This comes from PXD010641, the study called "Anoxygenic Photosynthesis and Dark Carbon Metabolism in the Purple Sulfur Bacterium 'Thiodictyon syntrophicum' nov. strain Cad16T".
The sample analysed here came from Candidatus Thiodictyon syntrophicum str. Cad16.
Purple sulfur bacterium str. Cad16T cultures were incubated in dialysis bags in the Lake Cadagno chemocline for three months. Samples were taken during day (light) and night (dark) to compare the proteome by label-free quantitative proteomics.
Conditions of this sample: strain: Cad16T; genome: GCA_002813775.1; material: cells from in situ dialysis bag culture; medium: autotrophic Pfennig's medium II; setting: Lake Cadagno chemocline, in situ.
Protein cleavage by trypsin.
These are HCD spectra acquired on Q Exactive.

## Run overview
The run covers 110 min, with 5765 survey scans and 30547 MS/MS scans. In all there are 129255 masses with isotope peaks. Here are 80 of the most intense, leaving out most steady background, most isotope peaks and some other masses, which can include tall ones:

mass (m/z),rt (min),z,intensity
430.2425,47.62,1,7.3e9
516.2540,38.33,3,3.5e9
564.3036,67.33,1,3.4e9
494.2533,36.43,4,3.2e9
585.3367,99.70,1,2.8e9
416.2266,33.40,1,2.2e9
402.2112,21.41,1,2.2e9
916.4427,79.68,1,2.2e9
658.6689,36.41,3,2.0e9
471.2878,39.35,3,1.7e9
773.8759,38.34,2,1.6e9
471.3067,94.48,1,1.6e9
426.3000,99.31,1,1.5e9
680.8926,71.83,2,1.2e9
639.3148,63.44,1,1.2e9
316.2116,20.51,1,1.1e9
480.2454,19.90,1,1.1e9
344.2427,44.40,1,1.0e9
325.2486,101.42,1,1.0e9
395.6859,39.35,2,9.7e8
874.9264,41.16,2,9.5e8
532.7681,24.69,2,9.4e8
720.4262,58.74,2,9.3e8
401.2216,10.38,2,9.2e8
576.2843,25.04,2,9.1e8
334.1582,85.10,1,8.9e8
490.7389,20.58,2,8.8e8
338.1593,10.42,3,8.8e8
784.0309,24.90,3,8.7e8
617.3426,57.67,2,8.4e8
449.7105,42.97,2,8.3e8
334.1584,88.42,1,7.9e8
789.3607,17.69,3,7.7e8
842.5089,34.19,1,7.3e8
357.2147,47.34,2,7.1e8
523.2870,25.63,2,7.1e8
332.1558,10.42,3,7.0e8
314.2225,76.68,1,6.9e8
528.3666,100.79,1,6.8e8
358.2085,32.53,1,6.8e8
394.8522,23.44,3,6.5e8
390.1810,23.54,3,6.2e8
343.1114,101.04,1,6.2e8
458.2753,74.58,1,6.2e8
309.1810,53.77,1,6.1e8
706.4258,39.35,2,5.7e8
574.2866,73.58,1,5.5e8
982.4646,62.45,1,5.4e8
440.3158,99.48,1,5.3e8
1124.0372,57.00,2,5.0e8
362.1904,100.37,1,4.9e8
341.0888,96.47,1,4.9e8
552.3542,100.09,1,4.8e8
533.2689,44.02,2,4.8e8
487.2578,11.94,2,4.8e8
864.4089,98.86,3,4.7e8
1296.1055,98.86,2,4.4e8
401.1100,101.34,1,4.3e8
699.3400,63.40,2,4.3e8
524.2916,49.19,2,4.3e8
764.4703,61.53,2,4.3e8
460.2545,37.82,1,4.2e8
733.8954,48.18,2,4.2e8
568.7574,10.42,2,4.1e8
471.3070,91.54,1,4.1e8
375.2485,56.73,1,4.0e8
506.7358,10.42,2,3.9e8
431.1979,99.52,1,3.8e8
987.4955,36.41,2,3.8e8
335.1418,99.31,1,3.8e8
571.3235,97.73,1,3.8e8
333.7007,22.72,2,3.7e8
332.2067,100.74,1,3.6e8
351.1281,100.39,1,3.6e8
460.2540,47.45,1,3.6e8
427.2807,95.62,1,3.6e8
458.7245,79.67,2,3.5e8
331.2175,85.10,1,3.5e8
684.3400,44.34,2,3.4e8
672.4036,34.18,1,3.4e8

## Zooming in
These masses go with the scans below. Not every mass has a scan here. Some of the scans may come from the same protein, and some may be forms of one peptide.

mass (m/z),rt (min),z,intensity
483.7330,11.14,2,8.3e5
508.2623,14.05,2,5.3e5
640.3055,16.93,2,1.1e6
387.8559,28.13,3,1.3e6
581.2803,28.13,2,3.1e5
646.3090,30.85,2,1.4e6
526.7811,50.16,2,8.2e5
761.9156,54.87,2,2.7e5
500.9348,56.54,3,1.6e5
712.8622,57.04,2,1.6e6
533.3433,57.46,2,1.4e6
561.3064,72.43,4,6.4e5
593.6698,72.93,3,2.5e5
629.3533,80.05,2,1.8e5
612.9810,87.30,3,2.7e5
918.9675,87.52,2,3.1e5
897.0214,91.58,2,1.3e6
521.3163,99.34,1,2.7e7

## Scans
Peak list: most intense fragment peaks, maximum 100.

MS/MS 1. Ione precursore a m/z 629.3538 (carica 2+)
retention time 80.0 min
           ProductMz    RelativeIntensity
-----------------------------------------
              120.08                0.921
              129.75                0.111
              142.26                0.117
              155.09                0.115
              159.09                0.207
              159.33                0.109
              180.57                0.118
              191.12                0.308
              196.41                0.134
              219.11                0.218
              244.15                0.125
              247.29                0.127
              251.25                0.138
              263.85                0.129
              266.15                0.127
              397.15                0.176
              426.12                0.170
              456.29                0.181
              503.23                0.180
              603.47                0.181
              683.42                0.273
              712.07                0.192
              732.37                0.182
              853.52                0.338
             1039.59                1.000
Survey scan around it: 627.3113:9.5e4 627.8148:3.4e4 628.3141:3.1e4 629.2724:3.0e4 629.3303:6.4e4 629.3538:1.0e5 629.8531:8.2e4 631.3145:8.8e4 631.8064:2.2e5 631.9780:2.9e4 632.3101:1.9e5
Proposed sequence: AFADGLLNPLAR
Match confidence: 75%
Alternative assignments: n/a
Annotation:
- 456.29: y4
- 683.42: y6 +LN
- 853.52: y8 +GL
- 1039.59: y10 +AD
- 219.11: b2 +AF
- 191.12: a2
- 120.08: Imm-F

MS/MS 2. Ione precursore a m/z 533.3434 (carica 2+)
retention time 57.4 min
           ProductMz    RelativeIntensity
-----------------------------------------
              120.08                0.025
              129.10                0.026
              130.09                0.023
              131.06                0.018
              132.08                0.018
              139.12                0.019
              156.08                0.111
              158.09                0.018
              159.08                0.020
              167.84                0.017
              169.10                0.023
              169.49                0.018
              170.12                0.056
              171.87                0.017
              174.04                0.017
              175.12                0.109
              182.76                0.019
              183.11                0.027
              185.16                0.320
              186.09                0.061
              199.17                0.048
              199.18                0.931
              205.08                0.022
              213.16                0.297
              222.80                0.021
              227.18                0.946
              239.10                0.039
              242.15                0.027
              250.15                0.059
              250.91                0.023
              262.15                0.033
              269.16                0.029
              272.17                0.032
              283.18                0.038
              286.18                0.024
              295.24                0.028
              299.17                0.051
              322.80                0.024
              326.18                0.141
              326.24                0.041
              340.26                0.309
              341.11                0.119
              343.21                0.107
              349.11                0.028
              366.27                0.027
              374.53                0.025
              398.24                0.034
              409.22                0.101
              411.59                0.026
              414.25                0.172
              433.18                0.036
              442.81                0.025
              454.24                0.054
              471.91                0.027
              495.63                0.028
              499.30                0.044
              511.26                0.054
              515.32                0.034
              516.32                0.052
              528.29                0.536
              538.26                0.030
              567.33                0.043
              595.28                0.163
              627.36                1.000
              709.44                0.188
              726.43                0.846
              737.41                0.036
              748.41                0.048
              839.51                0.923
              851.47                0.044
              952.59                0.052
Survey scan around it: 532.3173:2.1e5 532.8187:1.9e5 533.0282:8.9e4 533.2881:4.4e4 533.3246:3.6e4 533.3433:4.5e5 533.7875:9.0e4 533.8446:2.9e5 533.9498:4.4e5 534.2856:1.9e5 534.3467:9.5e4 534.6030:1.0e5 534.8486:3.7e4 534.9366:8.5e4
Proposed sequence: LLLVVNAPAR
Match confidence: 99%
Alternative assignments: n/a
Annotation:
- 175.12: y1 +R
- 343.21: y3 +PA
- 414.25: y4 +A
- 528.29: y5 +N
- 627.36: y6 +V
- 726.43: y7 +V
- 839.51: y8 +L
- 952.59: y9 +L
- 227.18: b2 +LL
- 340.26: b3 +L
- 158.09: y1-NH3
- 326.18: y3-NH3
- 511.26: y5-NH3
- 199.18: a2
- 169.10: int(AP)
- 185.16: int(LV-CO)
- 186.09: int(NA)
- 213.16: int(LV)
- 326.24: int(LLV)

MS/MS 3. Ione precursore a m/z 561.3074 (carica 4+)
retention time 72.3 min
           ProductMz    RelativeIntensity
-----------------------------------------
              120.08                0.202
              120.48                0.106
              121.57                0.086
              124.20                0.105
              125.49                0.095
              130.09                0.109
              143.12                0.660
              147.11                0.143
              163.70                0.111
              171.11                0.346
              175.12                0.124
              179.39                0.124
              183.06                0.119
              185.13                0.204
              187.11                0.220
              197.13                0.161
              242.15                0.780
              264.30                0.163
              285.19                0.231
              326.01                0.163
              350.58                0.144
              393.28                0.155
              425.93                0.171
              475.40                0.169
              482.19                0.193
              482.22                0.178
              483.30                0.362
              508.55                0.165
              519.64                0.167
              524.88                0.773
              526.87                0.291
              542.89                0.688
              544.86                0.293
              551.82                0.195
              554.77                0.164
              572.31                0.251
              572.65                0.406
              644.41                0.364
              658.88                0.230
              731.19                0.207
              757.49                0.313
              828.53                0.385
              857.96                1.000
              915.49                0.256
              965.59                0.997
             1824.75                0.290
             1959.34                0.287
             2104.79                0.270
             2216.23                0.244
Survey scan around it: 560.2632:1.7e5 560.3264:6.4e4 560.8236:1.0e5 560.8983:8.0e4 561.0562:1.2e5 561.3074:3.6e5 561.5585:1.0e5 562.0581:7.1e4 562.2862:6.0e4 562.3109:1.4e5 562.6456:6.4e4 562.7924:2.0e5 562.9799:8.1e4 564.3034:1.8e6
Proposed sequence: AGLAVDPESADLHHALGLSLVR with an M+1 precursor
Match confidence: 90%
Alternative assignments: n/a
Annotation:
- 175.12: y1 +R
- 644.41: y6
- 757.49: y7 +L
- 828.53: y8 +A
- 965.59: y9 +H
- 483.30: y9++
- 551.82: y10++ +H
- 857.96: y16++
- 572.31: y16+++
- 915.49: y17++ +D
- 242.15: b3 +AGL
- 285.19: y5-H2O++
- 572.65: y16+++ iso1

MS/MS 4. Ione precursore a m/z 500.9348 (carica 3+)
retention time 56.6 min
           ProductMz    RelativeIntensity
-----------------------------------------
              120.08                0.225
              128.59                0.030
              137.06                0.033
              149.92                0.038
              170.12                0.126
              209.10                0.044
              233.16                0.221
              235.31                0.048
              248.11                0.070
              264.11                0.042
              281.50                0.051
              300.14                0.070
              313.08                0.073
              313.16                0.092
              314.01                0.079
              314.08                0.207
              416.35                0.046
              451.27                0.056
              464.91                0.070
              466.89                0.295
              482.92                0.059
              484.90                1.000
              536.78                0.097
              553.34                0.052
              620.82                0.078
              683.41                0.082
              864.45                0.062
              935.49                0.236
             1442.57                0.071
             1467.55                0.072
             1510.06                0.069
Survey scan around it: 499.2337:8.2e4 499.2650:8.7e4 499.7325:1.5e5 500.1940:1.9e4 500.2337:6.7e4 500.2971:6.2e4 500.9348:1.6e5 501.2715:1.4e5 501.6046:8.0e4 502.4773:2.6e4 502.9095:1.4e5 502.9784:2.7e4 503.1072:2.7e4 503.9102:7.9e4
Proposed sequence: FIPAHANLADLYR
Match confidence: 90%
Alternative assignments: n/a
Annotation:
- 451.27: y3 +LYR
- 864.45: y7
- 536.78: y9++ +HA
- 620.82: y11++ +PA
- 935.49: b9
- 233.16: a2
- 120.08: Imm-F

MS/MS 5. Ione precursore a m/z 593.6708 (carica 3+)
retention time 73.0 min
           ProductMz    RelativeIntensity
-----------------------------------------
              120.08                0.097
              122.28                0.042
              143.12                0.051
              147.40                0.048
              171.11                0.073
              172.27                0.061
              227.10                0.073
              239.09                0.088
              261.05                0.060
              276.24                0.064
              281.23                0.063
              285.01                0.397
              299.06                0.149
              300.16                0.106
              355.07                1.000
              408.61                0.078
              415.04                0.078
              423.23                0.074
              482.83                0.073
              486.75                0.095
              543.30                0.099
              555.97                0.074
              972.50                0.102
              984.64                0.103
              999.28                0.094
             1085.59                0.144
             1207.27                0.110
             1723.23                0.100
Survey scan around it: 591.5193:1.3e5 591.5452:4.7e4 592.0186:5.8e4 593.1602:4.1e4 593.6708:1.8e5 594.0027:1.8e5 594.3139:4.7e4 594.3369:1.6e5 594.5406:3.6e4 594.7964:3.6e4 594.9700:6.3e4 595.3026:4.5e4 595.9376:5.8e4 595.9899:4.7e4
Proposed sequence: LPEALAVLGAQHGVTFR
Match confidence: 60%
Alternative assignments: n/a
Annotation:
- 423.23: y3 +TFR
- 972.50: y9
- 486.75: y9++
- 1085.59: y10 +L
- 543.30: y10++
- 555.97: y16+++
- 120.08: Imm-F

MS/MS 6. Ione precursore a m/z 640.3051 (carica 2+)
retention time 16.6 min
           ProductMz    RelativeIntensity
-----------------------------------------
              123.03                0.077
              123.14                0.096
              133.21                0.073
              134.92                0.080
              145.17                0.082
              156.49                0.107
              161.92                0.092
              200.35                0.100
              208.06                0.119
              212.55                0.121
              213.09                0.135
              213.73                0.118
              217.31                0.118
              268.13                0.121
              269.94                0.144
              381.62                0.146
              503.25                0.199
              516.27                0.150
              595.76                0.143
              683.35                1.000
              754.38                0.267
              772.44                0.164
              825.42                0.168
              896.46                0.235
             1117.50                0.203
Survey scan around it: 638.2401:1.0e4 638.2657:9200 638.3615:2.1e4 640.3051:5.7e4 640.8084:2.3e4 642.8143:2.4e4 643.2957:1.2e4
Proposed sequence: GNPDAAAPQGPER
Match confidence: 90%
Alternative assignments: n/a
Annotation:
- 683.35: y6
- 754.38: y7 +A
- 825.42: y8 +A
- 896.46: y9 +A

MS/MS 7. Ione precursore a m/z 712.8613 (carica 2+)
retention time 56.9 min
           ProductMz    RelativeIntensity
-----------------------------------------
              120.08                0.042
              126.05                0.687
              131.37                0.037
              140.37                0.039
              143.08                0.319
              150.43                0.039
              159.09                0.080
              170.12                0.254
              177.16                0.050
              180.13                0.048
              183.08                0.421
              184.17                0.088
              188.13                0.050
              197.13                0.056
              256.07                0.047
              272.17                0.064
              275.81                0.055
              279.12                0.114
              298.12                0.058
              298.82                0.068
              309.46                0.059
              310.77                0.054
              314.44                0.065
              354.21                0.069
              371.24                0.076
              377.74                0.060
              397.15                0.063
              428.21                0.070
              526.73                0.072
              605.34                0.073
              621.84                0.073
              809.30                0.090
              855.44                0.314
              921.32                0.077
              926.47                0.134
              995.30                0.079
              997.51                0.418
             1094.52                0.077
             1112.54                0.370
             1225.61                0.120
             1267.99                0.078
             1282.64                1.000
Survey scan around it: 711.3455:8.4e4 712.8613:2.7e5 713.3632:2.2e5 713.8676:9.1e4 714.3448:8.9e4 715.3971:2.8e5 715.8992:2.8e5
Proposed sequence: no reliable match

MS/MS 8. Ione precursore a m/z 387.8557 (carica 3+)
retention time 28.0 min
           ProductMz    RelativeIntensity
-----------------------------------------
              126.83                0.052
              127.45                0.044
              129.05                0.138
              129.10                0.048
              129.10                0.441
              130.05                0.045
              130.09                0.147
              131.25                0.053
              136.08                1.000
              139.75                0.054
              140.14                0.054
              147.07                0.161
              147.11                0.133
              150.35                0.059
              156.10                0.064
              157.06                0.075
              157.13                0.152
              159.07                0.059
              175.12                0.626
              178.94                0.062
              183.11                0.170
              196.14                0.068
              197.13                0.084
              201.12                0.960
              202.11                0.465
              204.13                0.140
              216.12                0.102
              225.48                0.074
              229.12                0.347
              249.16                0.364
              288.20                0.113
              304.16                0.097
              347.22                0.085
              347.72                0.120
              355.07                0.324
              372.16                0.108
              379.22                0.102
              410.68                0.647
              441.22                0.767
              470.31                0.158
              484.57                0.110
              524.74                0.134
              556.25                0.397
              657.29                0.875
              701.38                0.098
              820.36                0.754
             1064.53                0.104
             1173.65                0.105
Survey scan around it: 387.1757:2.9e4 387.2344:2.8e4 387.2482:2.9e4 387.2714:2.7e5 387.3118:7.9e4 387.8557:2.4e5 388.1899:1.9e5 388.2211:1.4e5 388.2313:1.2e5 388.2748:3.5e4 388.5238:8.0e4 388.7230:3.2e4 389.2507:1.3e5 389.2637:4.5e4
Proposed sequence: LDLYTDHER
Match confidence: 99%
Alternative assignments: n/a
Annotation:
- 175.12: y1 +R
- 304.16: y2 +E
- 441.22: y3 +H
- 556.25: y4 +D
- 657.29: y5 +T
- 820.36: y6 +Y
- 410.68: y6++
- 524.74: y8++ +DL
- 229.12: b2 +LD
- 201.12: a2
- 136.08: Imm-Y

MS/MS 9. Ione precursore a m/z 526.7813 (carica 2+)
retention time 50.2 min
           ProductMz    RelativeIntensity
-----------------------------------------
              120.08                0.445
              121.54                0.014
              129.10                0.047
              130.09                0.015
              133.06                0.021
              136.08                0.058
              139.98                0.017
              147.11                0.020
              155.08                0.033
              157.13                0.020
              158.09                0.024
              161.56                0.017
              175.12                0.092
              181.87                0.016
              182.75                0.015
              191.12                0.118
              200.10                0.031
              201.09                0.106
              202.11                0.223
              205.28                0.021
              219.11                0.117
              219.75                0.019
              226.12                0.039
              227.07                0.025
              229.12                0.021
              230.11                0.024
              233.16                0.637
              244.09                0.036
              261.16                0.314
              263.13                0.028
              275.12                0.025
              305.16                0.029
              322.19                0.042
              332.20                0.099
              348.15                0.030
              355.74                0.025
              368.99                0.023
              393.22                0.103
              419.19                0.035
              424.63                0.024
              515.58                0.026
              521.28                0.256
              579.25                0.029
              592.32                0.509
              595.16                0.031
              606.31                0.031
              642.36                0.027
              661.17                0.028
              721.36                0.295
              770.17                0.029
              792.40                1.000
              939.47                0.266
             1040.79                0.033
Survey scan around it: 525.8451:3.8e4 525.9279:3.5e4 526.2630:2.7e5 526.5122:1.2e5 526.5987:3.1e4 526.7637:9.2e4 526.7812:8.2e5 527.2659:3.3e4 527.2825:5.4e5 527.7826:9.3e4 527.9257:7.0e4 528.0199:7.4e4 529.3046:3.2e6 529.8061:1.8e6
Proposed sequence: IFAEAGAAFR
Match confidence: 99%
Alternative assignments: n/a
Annotation:
- 175.12: y1 +R
- 322.19: y2 +F
- 393.22: y3 +A
- 521.28: y5 +GA
- 592.32: y6 +A
- 721.36: y7 +E
- 792.40: y8 +A
- 939.47: y9 +F
- 261.16: b2 +IF
- 332.20: b3 +A
- 158.09: y1-NH3
- 305.16: y2-NH3
- 233.16: a2
- 191.12: int(FA-CO)
- 200.10: int(AGA)
- 201.09: int(AE)
- 219.11: int(FA)
- 348.15: int(FAE)
- 419.19: int(FAEA)
- 120.08: Imm-F

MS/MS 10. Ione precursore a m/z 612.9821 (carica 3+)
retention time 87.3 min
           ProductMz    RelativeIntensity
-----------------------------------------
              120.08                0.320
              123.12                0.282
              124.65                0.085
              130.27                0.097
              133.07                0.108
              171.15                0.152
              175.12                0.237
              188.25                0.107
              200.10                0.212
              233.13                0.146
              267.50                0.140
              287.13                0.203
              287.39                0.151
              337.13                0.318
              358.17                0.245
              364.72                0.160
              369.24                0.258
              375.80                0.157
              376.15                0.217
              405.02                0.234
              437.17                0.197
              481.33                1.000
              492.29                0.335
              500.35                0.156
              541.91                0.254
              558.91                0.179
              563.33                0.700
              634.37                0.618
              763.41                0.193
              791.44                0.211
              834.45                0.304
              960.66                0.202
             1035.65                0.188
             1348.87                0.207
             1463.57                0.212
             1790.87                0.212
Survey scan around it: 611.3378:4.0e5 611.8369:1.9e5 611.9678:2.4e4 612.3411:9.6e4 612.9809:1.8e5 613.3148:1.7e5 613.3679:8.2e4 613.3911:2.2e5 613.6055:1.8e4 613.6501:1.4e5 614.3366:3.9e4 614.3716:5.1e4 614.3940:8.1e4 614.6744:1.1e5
Proposed sequence: SAQAIGEFAGAAEAAGFLR
Match confidence: 90%
Alternative assignments: n/a
Annotation:
- 175.12: y1 +R
- 492.29: y4 +GFL
- 563.33: y5 +A
- 634.37: y6 +A
- 763.41: y7 +E
- 834.45: y8 +A
- 287.13: b3 +SAQ
- 358.17: b4 +A
- 200.10: int(AGA)
- 120.08: Imm-F

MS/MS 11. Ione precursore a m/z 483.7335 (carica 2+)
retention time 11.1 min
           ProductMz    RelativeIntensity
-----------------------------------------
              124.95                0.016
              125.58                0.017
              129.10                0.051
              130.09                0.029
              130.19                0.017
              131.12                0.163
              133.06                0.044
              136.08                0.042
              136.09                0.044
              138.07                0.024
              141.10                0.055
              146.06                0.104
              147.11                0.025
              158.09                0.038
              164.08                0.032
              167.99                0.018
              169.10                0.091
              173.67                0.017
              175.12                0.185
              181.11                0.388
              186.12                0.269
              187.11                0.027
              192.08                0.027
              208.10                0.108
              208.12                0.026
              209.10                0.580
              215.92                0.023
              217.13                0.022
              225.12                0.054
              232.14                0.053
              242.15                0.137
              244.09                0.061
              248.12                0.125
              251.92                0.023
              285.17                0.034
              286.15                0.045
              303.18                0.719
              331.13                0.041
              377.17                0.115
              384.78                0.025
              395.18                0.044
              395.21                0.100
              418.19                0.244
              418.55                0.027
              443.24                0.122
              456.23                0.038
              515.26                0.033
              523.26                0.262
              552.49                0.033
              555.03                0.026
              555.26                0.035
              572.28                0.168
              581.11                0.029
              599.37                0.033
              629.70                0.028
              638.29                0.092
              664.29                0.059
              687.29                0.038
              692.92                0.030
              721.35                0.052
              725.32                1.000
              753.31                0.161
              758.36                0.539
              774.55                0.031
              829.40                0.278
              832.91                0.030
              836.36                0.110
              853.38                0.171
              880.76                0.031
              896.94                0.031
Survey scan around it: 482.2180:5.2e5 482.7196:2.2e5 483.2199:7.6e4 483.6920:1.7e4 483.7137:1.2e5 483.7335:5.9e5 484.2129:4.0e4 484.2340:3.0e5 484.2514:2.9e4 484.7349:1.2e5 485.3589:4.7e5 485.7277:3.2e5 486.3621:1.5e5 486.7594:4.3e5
Proposed sequence: HAWGPDQR
Match confidence: 99%
Alternative assignments: n/a
Annotation:
- 175.12: y1 +R
- 303.18: y2 +Q
- 515.26: y4 +PD
- 572.28: y5 +G
- 758.36: y6 +W
- 829.40: y7 +A
- 209.10: b2 +HA
- 395.18: b3 +W
- 664.29: b6 +GPD
- 158.09: y1-NH3
- 285.17: y2-H2O
- 286.15: y2-NH3
- 555.26: y5-NH3
- 377.17: b3-H2O
- 181.11: a2
- 244.09: int(DQ)

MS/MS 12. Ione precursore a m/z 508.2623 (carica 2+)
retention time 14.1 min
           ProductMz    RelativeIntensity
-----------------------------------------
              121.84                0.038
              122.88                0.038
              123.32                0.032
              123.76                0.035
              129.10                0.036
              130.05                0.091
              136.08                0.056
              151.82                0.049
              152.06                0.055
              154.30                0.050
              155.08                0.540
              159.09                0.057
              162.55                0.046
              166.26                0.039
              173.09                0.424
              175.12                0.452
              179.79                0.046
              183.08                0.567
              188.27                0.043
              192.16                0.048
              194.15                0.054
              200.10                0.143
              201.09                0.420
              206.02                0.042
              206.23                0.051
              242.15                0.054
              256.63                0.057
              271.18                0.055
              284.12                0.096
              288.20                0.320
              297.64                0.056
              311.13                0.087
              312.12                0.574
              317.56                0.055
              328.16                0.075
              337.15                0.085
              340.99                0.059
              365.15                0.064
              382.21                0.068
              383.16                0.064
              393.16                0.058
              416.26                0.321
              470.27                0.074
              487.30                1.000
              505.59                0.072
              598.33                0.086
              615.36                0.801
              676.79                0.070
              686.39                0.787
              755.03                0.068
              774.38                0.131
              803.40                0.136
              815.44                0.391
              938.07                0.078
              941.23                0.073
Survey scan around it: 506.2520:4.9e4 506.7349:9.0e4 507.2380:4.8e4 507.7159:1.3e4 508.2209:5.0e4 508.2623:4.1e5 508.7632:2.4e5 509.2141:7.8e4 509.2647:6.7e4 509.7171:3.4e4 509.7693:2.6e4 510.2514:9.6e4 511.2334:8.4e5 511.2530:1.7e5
Proposed sequence: EAEAQAQLR
Match confidence: 99%
Alternative assignments: n/a
Annotation:
- 175.12: y1 +R
- 288.20: y2 +L
- 416.26: y3 +Q
- 487.30: y4 +A
- 615.36: y5 +Q
- 686.39: y6 +A
- 815.44: y7 +E
- 201.09: b2 +EA
- 271.18: y2-NH3
- 470.27: y4-NH3
- 598.33: y5-NH3
- 183.08: b2-H2O
- 312.12: b3-H2O
- 383.16: b4-H2O
- 173.09: a2
- 200.10: int(AQ)
- 242.15: int(QL)
- 328.16: int(QAQ)

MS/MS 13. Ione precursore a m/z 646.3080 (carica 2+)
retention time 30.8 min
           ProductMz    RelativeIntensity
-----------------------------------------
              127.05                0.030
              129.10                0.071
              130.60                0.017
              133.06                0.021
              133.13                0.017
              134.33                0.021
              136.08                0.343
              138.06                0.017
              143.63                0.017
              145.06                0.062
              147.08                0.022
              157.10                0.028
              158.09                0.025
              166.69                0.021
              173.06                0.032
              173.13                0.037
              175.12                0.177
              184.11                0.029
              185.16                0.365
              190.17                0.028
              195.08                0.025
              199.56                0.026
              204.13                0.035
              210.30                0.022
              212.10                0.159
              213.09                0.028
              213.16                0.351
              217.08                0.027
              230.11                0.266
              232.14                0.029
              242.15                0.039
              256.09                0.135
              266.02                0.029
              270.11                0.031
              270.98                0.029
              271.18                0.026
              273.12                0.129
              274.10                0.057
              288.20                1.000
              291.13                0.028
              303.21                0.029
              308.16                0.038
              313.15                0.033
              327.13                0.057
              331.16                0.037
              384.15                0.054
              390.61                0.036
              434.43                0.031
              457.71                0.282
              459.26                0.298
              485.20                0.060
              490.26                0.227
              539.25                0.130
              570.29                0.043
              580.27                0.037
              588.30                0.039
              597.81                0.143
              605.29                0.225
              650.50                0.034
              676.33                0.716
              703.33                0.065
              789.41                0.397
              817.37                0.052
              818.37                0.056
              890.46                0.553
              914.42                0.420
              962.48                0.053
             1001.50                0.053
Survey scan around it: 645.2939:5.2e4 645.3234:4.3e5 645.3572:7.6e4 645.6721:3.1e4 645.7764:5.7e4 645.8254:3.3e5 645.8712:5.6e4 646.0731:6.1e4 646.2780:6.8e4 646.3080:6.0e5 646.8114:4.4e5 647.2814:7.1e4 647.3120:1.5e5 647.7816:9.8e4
Proposed sequence: GDTQTIADSDIR
Match confidence: 99%
Alternative assignments: n/a
Annotation:
- 175.12: y1 +R
- 288.20: y2 +I
- 490.26: y4 +SD
- 605.29: y5 +D
- 676.33: y6 +A
- 789.41: y7 +I
- 890.46: y8 +T
- 173.06: b2 +GD
- 274.10: b3 +T
- 158.09: y1-NH3
- 271.18: y2-NH3
- 1001.50: y9-NH3
- 256.09: b3-H2O
- 384.15: b4-H2O
- 485.20: b5-H2O
- 145.06: a2
- 212.10: int(TQ-H2O)
- 217.08: int(DT)
- 230.11: int(TQ)
- 313.15: int(TQT-H2O)
- 331.16: int(TQT)

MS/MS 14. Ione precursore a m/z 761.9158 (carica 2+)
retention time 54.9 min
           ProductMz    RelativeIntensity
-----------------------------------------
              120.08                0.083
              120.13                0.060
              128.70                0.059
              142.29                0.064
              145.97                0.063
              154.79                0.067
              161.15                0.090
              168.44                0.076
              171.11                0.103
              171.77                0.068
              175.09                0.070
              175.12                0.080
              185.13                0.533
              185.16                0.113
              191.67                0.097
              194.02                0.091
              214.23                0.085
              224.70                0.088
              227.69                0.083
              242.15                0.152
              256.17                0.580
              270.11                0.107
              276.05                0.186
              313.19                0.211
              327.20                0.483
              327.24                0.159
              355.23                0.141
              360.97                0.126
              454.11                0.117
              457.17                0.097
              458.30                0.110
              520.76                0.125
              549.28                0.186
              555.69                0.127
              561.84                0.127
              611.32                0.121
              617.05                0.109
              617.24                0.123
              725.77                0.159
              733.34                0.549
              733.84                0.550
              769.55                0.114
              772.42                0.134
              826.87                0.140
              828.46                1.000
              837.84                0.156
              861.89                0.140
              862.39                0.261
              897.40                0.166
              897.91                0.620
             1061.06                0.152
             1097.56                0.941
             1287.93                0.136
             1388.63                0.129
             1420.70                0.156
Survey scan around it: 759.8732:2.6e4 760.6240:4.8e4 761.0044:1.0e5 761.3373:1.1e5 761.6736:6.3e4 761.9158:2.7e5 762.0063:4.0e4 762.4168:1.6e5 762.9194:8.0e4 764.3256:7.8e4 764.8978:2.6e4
Proposed sequence: LAAVAPGDPTVDQLR
Match confidence: 85%
Alternative assignments: n/a
Annotation:
- 175.12: y1 +R
- 828.46: y7
- 1097.56: y10 +PGD
- 549.28: y10++
- 185.13: b2 +LA
- 256.17: b3 +A
- 355.23: b4 +V
- 327.24: a4
- 242.15: int(AAV)
- 270.11: int(PGD)
- 313.19: int(AAVA)

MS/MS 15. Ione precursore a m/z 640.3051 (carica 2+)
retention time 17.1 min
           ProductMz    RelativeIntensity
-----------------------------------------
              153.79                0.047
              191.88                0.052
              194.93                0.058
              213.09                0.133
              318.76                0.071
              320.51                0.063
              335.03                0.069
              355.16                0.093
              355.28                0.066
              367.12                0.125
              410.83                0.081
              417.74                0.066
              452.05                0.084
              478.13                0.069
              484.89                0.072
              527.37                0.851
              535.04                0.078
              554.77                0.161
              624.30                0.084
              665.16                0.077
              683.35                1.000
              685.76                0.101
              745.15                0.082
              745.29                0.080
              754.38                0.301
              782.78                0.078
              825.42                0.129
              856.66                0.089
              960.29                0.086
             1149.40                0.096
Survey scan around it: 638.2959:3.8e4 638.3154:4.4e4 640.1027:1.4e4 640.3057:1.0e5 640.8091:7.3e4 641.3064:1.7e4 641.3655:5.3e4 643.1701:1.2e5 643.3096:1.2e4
Same precursor as scan 6. The peaks in common include that scan's y6, y7 and y8.
Proposed sequence: GNPDAAAPQGPER
Match confidence: 90%
Alternative assignments: n/a
Annotation:
- 683.35: y6
- 754.38: y7 +A
- 825.42: y8 +A
- 554.77: y11++ +PDA
- 367.12: b4-NH3
- 355.16: int(PDAA)

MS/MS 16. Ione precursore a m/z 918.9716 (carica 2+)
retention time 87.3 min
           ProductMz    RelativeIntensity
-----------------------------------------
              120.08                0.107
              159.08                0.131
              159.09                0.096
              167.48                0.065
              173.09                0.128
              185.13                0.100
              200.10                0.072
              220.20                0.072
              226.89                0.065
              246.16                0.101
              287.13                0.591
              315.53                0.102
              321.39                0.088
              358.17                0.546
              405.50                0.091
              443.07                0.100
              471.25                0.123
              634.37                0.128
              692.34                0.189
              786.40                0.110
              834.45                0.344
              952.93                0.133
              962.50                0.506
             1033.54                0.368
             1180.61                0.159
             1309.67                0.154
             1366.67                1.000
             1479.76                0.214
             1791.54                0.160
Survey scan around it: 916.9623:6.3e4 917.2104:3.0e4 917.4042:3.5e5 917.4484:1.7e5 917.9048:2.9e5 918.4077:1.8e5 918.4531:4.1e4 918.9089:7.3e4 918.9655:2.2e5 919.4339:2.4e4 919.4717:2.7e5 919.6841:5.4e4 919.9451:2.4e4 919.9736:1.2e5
Same neutral mass as scan 10, in a different charge state and at about the same time. Shared peaks include scan 10's b3, b4, y6 and y8.
Proposed sequence: SAQAIGEFAGAAEAAGFLR
Match confidence: 90%
Alternative assignments: n/a
Annotation:
- 634.37: y6
- 834.45: y8 +AE
- 962.50: y10 +GA
- 1033.54: y11 +A
- 1180.61: y12 +F
- 1366.67: y14 +GE
- 1479.76: y15 +I
- 159.08: b2 +SA
- 287.13: b3 +Q
- 358.17: b4 +A
- 471.25: b5 +I
- 185.13: int(AI)
- 200.10: int(AQ)
- 120.08: Imm-F

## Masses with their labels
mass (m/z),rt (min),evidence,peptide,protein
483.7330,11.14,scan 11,HAWGPDQR,cruO
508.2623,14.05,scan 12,EAEAQAQLR,Uncharacterized protein (A0A2K8UF99)
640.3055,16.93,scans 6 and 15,GNPDAAAPQGPER,cruO
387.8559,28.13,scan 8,LDLYTDHER,cruO
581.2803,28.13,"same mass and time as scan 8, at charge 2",LDLYTDHER,cruO
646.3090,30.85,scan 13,GDTQTIADSDIR,cruO
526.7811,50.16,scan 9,IFAEAGAAFR,cruO
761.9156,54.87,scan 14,LAAVAPGDPTVDQLR,Uncharacterized protein (A0A2K8UF99)
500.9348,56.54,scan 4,FIPAHANLADLYR,Uncharacterized protein (A0A2K8UF99)
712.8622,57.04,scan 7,unknown,-
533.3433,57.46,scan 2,LLLVVNAPAR,cruO
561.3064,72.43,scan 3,AGLAVDPESADLHHALGLSLVR with an M+1 precursor,Uncharacterized protein (A0A2K8UF99)
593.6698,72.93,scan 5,LPEALAVLGAQHGVTFR (uncertain),"cruO, if the peptide is right"
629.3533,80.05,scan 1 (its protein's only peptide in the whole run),AFADGLLNPLAR (uncertain),"Intermembrane phospholipid transport system permease protein MlaE (A0A2K8U2Q0), if the peptide is right (rests on one peptide)"
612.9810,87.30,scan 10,SAQAIGEFAGAAEAAGFLR,cruO
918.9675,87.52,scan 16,SAQAIGEFAGAAEAAGFLR,cruO
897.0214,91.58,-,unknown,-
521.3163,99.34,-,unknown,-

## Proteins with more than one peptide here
- Scans 2, 6, 8, 9, 10, 11, 13, 15 and 16: 7 peptides of CruO (cruO, G5CKL5, Candidatus Thiodictyon). These scans cover residues 68-77, 91-126 and 363-397 of its 497 residues. Scan 5 may belong here too.
- Scans 3, 4, 12 and 14: 4 peptides of Uncharacterized protein (THSYN_27060, A0A2K8UF99, Candidatus Thiodictyon). These scans cover residues 620-632, 637-667 and 749-763 of its 769 residues.